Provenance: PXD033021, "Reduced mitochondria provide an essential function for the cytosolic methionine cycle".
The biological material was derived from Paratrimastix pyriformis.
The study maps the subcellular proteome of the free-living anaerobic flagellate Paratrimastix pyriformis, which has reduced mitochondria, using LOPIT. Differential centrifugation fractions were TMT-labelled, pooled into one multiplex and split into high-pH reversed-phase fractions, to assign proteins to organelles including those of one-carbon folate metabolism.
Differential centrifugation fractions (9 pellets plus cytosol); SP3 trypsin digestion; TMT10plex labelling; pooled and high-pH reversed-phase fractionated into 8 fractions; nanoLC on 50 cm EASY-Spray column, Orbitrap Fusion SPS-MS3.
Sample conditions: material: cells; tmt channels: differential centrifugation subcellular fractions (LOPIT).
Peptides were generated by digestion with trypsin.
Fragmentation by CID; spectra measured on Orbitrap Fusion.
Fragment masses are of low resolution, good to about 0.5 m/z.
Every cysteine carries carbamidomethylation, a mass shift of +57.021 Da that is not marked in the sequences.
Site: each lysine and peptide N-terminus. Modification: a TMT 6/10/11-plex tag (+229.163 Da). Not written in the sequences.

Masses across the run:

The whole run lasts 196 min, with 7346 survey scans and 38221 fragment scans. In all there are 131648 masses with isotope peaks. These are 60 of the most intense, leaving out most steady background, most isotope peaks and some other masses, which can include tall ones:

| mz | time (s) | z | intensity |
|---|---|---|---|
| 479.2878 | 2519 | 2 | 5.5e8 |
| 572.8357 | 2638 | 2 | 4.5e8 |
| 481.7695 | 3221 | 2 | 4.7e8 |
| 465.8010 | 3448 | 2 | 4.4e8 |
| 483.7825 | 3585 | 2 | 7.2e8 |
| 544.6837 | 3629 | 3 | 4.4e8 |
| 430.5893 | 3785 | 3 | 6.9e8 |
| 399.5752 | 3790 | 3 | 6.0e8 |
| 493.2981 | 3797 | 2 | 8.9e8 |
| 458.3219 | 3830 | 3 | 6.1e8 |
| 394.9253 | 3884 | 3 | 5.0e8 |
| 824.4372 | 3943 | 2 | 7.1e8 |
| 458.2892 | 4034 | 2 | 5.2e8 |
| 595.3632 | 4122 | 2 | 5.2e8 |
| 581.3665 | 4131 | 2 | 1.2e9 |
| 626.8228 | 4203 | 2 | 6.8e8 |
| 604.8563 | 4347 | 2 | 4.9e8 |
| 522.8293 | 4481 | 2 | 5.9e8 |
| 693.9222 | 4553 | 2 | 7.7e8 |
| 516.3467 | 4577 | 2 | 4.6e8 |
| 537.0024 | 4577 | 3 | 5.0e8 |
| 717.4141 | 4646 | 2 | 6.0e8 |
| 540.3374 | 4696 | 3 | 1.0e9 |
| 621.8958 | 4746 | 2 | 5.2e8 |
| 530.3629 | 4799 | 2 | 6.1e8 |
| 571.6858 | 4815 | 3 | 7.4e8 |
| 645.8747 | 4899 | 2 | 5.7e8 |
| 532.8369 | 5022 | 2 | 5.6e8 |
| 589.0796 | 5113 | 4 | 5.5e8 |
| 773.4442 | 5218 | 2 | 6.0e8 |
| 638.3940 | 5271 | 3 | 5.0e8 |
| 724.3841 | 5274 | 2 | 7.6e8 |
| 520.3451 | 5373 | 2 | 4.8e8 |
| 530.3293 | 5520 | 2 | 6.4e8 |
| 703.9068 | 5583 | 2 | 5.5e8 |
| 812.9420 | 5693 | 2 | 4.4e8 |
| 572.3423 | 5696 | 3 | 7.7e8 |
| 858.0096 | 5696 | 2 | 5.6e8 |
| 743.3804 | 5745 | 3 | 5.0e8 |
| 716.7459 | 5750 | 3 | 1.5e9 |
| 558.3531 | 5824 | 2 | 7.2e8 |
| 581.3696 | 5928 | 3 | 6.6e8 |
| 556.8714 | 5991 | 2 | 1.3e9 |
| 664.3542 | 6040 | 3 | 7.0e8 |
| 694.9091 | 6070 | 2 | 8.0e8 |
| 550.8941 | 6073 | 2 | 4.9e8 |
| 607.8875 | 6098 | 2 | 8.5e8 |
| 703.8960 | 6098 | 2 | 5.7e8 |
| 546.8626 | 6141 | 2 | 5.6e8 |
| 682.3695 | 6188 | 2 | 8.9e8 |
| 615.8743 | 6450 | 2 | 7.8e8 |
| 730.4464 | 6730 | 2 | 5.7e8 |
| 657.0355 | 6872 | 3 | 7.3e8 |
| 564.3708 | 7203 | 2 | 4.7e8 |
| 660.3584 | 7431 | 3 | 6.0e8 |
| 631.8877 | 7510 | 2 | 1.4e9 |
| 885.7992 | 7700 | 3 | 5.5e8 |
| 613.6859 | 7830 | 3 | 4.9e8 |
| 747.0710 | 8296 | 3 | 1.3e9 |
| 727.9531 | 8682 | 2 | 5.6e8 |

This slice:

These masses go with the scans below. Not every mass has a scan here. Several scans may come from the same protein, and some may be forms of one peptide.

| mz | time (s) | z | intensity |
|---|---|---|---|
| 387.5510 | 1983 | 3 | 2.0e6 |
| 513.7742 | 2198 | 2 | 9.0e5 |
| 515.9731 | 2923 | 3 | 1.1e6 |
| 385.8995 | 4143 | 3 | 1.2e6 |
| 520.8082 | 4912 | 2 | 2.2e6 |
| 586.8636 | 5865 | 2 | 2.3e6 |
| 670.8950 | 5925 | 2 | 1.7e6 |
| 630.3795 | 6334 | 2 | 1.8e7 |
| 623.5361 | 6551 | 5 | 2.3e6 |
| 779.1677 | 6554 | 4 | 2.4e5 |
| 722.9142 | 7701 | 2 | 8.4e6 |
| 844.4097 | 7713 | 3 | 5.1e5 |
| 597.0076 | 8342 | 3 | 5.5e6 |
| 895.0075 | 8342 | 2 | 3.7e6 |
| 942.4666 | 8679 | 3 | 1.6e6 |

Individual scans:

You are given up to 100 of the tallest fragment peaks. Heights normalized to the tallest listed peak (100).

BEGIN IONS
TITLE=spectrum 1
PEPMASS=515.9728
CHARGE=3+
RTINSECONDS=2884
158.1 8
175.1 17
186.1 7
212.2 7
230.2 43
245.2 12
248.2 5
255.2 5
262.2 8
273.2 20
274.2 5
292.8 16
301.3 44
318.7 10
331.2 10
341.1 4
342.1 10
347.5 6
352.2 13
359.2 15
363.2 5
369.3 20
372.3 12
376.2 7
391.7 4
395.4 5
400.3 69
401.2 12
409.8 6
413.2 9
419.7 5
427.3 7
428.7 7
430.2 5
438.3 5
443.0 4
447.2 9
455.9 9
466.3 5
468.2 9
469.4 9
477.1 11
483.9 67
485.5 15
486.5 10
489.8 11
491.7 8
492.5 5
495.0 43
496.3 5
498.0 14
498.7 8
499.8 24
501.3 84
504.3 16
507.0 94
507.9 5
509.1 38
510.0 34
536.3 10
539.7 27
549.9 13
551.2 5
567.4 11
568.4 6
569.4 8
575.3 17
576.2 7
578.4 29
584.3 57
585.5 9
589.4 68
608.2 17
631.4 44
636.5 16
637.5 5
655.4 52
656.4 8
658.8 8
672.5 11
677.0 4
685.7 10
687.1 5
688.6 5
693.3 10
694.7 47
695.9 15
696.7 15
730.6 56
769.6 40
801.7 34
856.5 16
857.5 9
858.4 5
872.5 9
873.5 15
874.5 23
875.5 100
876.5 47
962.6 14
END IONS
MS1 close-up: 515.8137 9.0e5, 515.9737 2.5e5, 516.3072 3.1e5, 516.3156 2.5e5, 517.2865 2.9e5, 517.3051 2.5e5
Candidate: TPRPTAGPAVPPR
Confidence in the match: 0.99
Peak assignments: y1 (175.1), y3 (369.3), y4 (468.2), y6 (636.5), y6++ (318.7), y7++ (347.5), y10 (962.6), b1 (331.2), b3 (584.3), b3++ (292.8), b6++ (427.3), b7++ (455.9), b8++ (504.3), b10++ (589.4), y2-NH3 (255.2), b3-NH3 (567.4), a2 (400.3), b3-NH3 iso1 (568.4), b3 iso1 (585.5), y6 iso1 (637.5)

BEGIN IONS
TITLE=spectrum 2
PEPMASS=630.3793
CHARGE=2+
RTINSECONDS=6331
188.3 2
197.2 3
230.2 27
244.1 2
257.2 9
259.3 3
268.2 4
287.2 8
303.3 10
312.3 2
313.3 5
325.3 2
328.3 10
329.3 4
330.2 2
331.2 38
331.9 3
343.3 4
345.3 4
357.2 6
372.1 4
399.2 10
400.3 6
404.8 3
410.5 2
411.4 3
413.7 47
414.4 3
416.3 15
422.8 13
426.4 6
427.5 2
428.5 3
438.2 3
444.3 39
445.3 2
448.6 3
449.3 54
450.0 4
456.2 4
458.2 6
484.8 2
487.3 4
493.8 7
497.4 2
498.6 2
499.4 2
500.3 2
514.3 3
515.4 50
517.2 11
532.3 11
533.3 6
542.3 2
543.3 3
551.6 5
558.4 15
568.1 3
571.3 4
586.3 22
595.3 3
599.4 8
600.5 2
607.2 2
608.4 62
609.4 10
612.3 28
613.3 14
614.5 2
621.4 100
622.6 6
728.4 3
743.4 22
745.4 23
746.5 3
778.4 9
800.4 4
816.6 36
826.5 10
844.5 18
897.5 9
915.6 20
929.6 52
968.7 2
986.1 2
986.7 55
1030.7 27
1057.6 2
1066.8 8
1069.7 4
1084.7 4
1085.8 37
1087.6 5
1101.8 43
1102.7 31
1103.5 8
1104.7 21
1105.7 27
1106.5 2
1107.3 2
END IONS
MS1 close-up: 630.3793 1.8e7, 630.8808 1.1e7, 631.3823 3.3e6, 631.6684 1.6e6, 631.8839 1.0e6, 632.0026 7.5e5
Candidate: TLADLTAAVR
Confidence in the match: 0.99
Peak assignments: y3 (345.3), y5 (517.2), y5++ (259.3), y7 (745.4), y8 (816.6), y9 (929.6), b1 (331.2), b2 (444.3), b3 (515.4), b5 (743.4), b6 (844.5), b7 (915.6), b8 (986.7), y2-NH3 (257.2), y3-NH3 (328.3), y7-NH3 (728.4), b2-H2O (426.4), b6-H2O (826.5), b7-H2O (897.5), a1 (303.3), a3 (487.3), y4 or a2 (416.3), b4-H2O or y6-H2O (612.3), parent-H2O++ (621.4), b2-H2O iso1 (427.5), b2 iso1 (445.3), y7 iso1 (746.5)

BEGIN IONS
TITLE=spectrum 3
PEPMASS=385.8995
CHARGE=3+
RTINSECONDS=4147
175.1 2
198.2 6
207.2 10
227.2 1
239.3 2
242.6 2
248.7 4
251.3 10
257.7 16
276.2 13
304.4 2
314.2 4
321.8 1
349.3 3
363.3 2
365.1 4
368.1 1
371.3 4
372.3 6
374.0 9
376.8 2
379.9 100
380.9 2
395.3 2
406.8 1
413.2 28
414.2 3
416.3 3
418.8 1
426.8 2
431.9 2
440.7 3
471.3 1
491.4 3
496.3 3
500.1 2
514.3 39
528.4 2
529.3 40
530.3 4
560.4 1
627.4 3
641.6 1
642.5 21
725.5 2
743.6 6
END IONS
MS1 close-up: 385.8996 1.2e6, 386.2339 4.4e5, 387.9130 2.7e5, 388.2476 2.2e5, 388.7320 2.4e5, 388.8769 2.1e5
Candidate: WLLTHTR
Confidence in the match: 0.99
Peak assignments: y2 (276.2), y3 (413.2), y3++ (207.2), y4 (514.3), y4++ (257.7), y5 (627.4), y5++ (314.2), b1 (416.3), b2 (529.3), b3 (642.5), b4 (743.6), b4++ (372.3), b5++ (440.7), b6++ (491.4), y4-H2O++ (248.7), parent-H2O+++ (379.9), y3 iso1 (414.2), b2 iso1 (530.3)

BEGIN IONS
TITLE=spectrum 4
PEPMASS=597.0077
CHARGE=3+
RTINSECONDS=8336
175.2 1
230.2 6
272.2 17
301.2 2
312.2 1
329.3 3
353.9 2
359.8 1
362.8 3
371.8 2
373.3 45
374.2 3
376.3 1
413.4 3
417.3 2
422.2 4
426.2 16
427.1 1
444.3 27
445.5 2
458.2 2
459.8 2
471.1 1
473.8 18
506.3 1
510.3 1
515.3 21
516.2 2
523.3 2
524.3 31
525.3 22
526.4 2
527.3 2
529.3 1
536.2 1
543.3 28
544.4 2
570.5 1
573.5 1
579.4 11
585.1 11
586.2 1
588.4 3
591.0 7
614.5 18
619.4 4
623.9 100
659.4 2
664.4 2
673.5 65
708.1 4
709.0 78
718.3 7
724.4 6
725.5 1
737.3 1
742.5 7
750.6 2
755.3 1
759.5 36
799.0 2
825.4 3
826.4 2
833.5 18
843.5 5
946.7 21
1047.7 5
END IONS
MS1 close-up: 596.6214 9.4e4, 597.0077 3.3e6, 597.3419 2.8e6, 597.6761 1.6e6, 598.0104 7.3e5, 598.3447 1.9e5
Candidate: FELVDITQAVATPR
Confidence in the match: 0.99
Peak assignments: y2 (272.2), y3 (373.3), y4 (444.3), y5 (543.3), y6 (614.5), y7 (742.5), y8 (843.5), y8++ (422.2), b3 (619.4), b5 (833.5), b6 (946.7), b6++ (473.8), b7 (1047.7), b7++ (524.3), b8++ (588.4), b9++ (623.9), b10++ (673.5), b11++ (709.0), b12++ (759.5), y4-H2O (426.2), y7-H2O (724.4), y7-H2O++ (362.8), y8-H2O (825.4), y8-H2O++ (413.4), b7-H2O++ (515.3), b8-H2O++ (579.4), y3 iso1 (374.2), y4-H2O iso1 (427.1), y4 iso1 (445.5), y5 iso1 (544.4), y7-H2O iso1 (725.5), y8-H2O iso1 (826.4)

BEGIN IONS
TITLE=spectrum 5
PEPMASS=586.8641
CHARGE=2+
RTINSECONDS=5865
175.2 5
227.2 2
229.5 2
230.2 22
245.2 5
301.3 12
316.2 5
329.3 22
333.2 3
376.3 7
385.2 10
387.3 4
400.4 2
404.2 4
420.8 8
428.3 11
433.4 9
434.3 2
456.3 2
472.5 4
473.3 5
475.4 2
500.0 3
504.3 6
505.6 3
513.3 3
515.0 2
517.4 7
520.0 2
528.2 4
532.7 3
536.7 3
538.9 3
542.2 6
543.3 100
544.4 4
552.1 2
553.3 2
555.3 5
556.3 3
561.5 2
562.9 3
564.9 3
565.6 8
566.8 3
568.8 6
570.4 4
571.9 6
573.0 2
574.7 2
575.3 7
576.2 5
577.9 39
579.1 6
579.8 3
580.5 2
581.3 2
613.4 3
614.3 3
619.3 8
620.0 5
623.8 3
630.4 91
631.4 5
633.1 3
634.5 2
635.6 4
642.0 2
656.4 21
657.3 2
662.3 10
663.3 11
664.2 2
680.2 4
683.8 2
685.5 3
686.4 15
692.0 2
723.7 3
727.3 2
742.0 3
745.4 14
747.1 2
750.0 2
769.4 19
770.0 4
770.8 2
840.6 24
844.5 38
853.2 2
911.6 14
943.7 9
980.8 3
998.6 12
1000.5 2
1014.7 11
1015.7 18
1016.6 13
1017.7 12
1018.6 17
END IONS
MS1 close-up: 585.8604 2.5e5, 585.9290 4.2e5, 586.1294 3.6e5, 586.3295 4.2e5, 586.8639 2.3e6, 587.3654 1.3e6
Candidate: VVDIIAASR
Confidence in the match: 0.99
Peak assignments: y1 (175.2), y3 (333.2), y4 (404.2), y6 (630.4), y7 (745.4), y8 (844.5), b1 (329.3), b2 (428.3), b3 (543.3), b4 (656.4), b5 (769.4), b6 (840.6), b7 (911.6), b8 (998.6), a1 (301.3), a2 (400.4), parent-H2O++ (577.9), b3 iso1 (544.4), y6 iso1 (631.4), b4 iso1 (657.3)

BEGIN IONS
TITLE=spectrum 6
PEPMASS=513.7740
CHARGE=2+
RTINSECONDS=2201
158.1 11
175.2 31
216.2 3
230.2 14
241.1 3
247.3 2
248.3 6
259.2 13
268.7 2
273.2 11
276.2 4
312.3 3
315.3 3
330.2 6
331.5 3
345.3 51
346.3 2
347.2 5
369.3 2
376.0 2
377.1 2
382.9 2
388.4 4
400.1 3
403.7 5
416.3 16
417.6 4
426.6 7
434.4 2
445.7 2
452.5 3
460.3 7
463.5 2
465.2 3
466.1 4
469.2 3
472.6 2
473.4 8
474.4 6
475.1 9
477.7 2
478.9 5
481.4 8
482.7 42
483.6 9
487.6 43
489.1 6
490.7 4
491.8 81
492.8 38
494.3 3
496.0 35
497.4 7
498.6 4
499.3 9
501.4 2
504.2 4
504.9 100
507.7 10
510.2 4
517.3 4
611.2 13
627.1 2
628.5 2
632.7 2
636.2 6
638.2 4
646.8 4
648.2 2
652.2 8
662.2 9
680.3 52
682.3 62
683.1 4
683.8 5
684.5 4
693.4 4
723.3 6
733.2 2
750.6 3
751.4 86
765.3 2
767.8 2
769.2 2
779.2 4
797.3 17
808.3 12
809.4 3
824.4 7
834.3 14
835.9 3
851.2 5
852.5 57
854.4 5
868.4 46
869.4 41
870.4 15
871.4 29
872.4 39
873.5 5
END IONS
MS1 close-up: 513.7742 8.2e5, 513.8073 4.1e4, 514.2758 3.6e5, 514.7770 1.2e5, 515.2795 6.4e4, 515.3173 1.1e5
Candidate: DATYATR
Confidence in the match: 0.99
Peak assignments: y1 (175.2), y2 (276.2), y3 (347.2), y4 (510.2), y5 (611.2), y6 (682.3), b1 (345.3), b2 (416.3), b3 (517.3), b4 (680.3), b5 (751.4), b6 (852.5), y1-NH3 (158.1), y2-NH3 (259.2), y3-NH3 (330.2), b3-H2O (499.3), a2 (388.4), parent-H2O++ (504.9), y6 iso1 (683.1)

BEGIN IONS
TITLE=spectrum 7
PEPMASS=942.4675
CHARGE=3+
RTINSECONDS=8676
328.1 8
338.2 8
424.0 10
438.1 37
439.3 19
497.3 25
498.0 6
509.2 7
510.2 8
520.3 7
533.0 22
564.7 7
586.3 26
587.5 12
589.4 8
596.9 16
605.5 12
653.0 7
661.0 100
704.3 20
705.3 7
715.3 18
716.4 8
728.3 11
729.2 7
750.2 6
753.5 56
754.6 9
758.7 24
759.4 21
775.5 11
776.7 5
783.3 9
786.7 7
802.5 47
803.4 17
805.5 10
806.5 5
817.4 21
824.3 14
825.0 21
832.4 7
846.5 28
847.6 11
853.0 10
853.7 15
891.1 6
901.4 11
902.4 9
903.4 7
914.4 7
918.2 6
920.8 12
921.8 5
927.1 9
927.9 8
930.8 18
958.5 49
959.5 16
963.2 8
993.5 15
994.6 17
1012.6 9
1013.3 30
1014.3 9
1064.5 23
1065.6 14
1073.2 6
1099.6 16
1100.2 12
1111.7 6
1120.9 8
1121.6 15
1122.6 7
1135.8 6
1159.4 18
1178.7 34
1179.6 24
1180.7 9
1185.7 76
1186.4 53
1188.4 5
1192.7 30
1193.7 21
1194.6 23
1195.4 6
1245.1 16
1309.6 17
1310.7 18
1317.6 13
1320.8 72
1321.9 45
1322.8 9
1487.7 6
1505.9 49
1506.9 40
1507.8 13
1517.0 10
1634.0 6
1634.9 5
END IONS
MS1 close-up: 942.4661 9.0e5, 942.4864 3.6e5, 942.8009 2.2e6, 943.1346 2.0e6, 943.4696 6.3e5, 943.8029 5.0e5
Candidate: LFVDAAM[Oxidation]AQQPVMGYGVSEFTYR
Confidence in the match: 0.99
Peak assignments: y2 (338.2), y3 (439.3), y4 (586.3), y5 (715.3), y6 (802.5), y7 (901.4), y8 (958.5), y9 (1121.6), y10 (1178.7), y11 (1309.6), y13 (1505.9), y13++ (753.5), y14 (1634.0), y14++ (817.4), b3 (589.4), b5 (775.5), b6 (846.5), b7 (993.5), b8 (1064.5), b9 (1192.7), b10 (1320.8), b10++ (661.0), b12 (1517.0), b14++ (853.0), b16++ (963.2), b17++ (1012.6), b19++ (1120.9), y13-H2O (1487.7), b12-H2O++ (750.2), b19-H2O++ (1111.7), y4 iso1 (587.5), y5 iso1 (716.4), b5 iso1 (776.7), y6 iso1 (803.4), b6 iso1 (847.6), y8 iso1 (959.5), b8 iso1 (1065.6), y9 iso1 (1122.6), y10 iso1 (1179.6), b9 iso1 (1193.7), b10 iso1 (1321.9), y13 iso1 (1506.9), y14 iso1 (1634.9)

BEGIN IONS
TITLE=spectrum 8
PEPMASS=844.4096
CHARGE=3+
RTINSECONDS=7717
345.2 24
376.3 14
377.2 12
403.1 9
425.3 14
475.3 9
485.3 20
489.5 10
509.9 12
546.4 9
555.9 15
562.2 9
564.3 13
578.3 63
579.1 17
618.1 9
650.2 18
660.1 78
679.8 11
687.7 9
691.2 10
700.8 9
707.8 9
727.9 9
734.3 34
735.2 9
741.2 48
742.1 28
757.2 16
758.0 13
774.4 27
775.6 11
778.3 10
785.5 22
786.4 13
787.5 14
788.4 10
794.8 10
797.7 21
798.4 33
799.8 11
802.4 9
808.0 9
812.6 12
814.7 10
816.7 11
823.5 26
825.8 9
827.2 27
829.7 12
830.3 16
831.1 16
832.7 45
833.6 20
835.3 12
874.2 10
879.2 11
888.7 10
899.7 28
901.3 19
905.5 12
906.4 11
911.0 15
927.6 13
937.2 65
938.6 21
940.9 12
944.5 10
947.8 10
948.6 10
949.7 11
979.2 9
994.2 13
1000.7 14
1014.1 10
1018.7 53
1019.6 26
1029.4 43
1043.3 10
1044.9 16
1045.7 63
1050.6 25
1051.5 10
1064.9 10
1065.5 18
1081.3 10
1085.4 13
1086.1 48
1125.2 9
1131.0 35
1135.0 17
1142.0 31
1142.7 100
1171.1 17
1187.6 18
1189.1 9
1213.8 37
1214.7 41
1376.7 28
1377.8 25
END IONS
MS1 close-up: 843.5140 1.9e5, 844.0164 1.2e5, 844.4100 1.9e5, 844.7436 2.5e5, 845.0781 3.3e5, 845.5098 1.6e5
Candidate: FGQGDGNLHYYLYNWAMPR
Confidence in the match: 0.99
Peak assignments: y3 (403.1), y6 (774.4), y8 (1050.6), y9 (1213.8), y10 (1376.7), y14++ (899.7), b3 (562.2), b5 (734.3), b7 (905.5), b8 (1018.7), b9++ (578.3), b11++ (741.2), b15++ (1029.4), b10++ or y5 (660.1), b5 iso1 (735.2), y6 iso1 (775.6), b8 iso1 (1019.6), y8 iso1 (1051.5), y10 iso1 (1377.8)

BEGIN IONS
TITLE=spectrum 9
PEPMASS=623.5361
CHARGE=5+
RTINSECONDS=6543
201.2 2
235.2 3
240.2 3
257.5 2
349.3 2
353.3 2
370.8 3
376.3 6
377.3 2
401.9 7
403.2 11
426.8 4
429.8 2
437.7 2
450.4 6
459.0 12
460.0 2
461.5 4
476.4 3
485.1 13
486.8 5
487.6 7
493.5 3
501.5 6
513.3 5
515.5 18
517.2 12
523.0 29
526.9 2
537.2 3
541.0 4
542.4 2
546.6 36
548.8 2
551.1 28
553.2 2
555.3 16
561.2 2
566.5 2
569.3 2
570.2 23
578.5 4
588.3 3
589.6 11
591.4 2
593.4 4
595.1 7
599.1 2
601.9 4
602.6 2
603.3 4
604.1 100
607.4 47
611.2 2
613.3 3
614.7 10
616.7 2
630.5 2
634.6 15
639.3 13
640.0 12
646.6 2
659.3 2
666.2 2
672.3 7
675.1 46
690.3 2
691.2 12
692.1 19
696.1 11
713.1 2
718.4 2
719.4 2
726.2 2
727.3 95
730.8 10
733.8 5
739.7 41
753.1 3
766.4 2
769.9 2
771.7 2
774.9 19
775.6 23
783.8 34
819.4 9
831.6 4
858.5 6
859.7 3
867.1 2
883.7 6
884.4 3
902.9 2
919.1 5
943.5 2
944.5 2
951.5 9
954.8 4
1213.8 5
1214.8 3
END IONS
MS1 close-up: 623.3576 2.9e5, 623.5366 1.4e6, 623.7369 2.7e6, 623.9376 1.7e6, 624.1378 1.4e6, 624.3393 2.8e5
Candidate: FCHQNLALPAALAEAAPHNPFTHK
Confidence in the match: 0.99
Peak assignments: y1 (376.3), y2 (513.3), y5 (858.5), y7++ (555.3), y8++ (604.1), y9++ (639.3), y10++ (675.1), y11++ (739.7), y12+++ (517.2), y13++ (831.6), y14++ (867.1), y16++ (951.5), y16+++ (634.6), y18+++ (696.1), b2 (537.2), b5++ (459.0), b6++ (515.5), b7++ (551.1), b8 (1213.8), b8++ (607.4), b10++ (691.2), b11++ (727.3), b12++ (783.8), b13++ (819.4), b14++ (883.7), b15++ (919.1), y5 iso1 (859.7), b8 iso1 (1214.8)

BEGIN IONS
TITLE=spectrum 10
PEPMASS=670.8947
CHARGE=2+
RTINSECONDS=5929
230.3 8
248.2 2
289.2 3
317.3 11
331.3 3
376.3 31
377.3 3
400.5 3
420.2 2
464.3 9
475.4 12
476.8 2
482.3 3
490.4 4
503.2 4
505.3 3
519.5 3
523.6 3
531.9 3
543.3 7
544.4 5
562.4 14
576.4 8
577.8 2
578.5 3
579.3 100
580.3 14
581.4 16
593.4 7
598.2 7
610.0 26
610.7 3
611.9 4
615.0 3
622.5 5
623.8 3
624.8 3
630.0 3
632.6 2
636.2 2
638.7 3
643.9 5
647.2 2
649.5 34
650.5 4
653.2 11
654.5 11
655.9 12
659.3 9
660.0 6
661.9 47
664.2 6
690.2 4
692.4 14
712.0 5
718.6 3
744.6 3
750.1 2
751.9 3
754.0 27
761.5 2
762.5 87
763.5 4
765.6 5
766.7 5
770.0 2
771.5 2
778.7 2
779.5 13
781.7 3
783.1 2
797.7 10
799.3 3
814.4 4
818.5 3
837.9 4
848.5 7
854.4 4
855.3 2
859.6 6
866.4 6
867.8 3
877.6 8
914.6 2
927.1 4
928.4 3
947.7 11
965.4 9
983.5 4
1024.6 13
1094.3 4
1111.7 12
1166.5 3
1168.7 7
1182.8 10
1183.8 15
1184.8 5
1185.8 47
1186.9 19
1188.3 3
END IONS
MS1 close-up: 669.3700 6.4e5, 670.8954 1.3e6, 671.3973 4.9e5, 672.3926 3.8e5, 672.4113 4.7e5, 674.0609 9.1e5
Candidate: YADISSVK
Confidence in the match: 0.99
Peak assignments: y1 (376.3), y2 (475.4), y3 (562.4), y4 (649.5), y5 (762.5), y6 (877.6), b2 (464.3), b3 (579.3), b4 (692.4), b5 (779.5), b7 (965.4), y6-H2O (859.6), b5-H2O (761.5), b6-H2O (848.5), parent-H2O++ (661.9), y1 iso1 (377.3), b3 iso1 (580.3), y4 iso1 (650.5), y5 iso1 (763.5)

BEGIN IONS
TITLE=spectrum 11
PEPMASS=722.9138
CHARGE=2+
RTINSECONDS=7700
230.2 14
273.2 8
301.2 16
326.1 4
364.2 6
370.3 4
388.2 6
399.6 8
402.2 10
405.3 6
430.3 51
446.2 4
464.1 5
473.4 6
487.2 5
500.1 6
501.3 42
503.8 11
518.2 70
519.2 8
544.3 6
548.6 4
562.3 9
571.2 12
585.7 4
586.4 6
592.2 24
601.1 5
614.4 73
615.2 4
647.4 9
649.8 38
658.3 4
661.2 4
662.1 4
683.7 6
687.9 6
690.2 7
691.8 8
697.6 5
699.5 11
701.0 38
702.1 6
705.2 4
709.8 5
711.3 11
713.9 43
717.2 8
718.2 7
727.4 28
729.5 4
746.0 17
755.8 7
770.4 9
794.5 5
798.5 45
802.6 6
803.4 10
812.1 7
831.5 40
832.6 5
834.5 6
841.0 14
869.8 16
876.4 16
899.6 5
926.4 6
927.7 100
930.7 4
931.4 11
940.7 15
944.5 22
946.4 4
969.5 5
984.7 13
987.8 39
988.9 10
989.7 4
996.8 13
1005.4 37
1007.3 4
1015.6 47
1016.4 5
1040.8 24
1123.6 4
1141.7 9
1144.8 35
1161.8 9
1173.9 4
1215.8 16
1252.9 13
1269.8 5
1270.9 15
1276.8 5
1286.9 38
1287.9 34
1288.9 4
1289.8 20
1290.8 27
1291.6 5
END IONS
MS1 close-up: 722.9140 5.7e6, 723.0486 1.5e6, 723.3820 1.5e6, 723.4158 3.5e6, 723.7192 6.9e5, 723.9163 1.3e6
Candidate: AEALLAELTER
Confidence in the match: 0.99
Peak assignments: y3 (405.3), y4 (518.2), y5 (647.4), y7 (831.5), y8 (944.5), y9 (1015.6), y10 (1144.8), b1 (301.2), b2 (430.3), b3 (501.3), b4 (614.4), b5 (727.4), b6 (798.5), b7 (927.7), b9 (1141.7), b10 (1270.9), y3-NH3 (388.2), y8-H2O (926.4), b9-H2O (1123.6), a1 (273.2), a2 (402.2), a3 (473.4), a4 (586.4), a5 (699.5), parent-H2O++ (713.9), y4 iso1 (519.2), y7 iso1 (832.6), y9 iso1 (1016.4)

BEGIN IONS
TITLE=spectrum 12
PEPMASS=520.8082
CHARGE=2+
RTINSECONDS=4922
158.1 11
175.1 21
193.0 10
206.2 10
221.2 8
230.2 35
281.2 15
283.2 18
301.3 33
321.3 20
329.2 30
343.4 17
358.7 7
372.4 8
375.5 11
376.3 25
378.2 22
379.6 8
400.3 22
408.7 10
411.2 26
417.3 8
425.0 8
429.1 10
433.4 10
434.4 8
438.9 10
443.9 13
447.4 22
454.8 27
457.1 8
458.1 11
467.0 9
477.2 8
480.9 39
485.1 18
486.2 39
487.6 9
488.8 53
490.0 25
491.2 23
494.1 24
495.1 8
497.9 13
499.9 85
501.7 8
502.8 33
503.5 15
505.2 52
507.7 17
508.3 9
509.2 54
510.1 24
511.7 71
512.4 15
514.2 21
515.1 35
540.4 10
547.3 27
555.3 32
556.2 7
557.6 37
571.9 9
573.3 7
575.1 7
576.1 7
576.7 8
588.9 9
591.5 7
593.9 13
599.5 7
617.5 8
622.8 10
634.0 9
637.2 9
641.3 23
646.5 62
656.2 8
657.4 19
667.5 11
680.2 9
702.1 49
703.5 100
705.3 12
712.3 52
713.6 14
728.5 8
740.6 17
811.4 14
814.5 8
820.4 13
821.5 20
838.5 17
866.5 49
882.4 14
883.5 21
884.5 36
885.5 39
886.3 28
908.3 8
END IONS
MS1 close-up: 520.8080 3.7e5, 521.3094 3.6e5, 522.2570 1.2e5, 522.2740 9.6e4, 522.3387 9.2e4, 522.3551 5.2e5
Candidate: VAFVGYR
Confidence in the match: 0.95
Peak assignments: y1 (175.1), y5 (641.3), y6 (712.3), b1 (329.2), b2 (400.3), b3 (547.3), b4 (646.5), b5 (703.5), b6 (866.5), y1-NH3 (158.1), y3-NH3 (378.2), y4-NH3 (477.2), a1 (301.3), a2 (372.4), parent-H2O++ (511.7)

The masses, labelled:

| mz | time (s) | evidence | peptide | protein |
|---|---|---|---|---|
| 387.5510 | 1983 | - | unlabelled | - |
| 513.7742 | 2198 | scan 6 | DATYATR | Phosphoenolpyruvate synthase (A0ABQ8UQ76) |
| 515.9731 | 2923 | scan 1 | TPRPTAGPAVPPR | Phosphoenolpyruvate synthase (A0ABQ8UQ76) |
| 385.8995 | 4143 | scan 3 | WLLTHTR | Phosphoenolpyruvate synthase (A0ABQ8UQ76) |
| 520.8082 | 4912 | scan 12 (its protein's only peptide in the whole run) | VAFVGYR | Hemicentin-1-like von Willebrand factor A domain-containing protein (A0ABQ8UY74) (rests on one peptide) |
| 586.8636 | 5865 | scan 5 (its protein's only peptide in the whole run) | VVDIIAASR | Phosphatidylinositol glycan anchor biosynthesis class U protein (A0ABQ8UVR3) (rests on one peptide) |
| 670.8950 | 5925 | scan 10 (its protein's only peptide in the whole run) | YADISSVK | F-box domain-containing protein (A0ABQ8UNU6) (rests on one peptide) |
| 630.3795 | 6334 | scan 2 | TLADLTAAVR | Phosphoenolpyruvate synthase (A0ABQ8UQ76) |
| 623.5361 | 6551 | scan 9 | FCHQNLALPAALAEAAPHNPFTHK | Phosphoenolpyruvate synthase (A0ABQ8UQ76) |
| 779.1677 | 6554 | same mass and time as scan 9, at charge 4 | FCHQNLALPAALAEAAPHNPFTHK | Phosphoenolpyruvate synthase (A0ABQ8UQ76) |
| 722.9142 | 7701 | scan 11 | AEALLAELTER | Phosphoenolpyruvate synthase (A0ABQ8UQ76) |
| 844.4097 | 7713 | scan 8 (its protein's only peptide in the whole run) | FGQGDGNLHYYLYNWAMPR | Glycylpeptide N-tetradecanoyltransferase (A0ABQ8URS0) (rests on one peptide) |
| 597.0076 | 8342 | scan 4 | FELVDITQAVATPR | Phosphoenolpyruvate synthase (A0ABQ8UQ76) |
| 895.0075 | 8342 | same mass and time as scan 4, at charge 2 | FELVDITQAVATPR | Phosphoenolpyruvate synthase (A0ABQ8UQ76) |
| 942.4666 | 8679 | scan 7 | LFVDAAM[Oxidation]AQQPVMGYGVSEFTYR | Phosphoenolpyruvate synthase (A0ABQ8UQ76) |

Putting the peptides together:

- Scans 1, 2, 3, 4, 6, 7, 9 and 11: 8 peptides of Phosphoenolpyruvate synthase (PAPYR_4455, A0ABQ8UQ76). These scans cover residues 294-306, 441-454, 480-503, 513-535, 666-676, 812-821, 1275-1281 and 1513-1519 of its 1791 residues.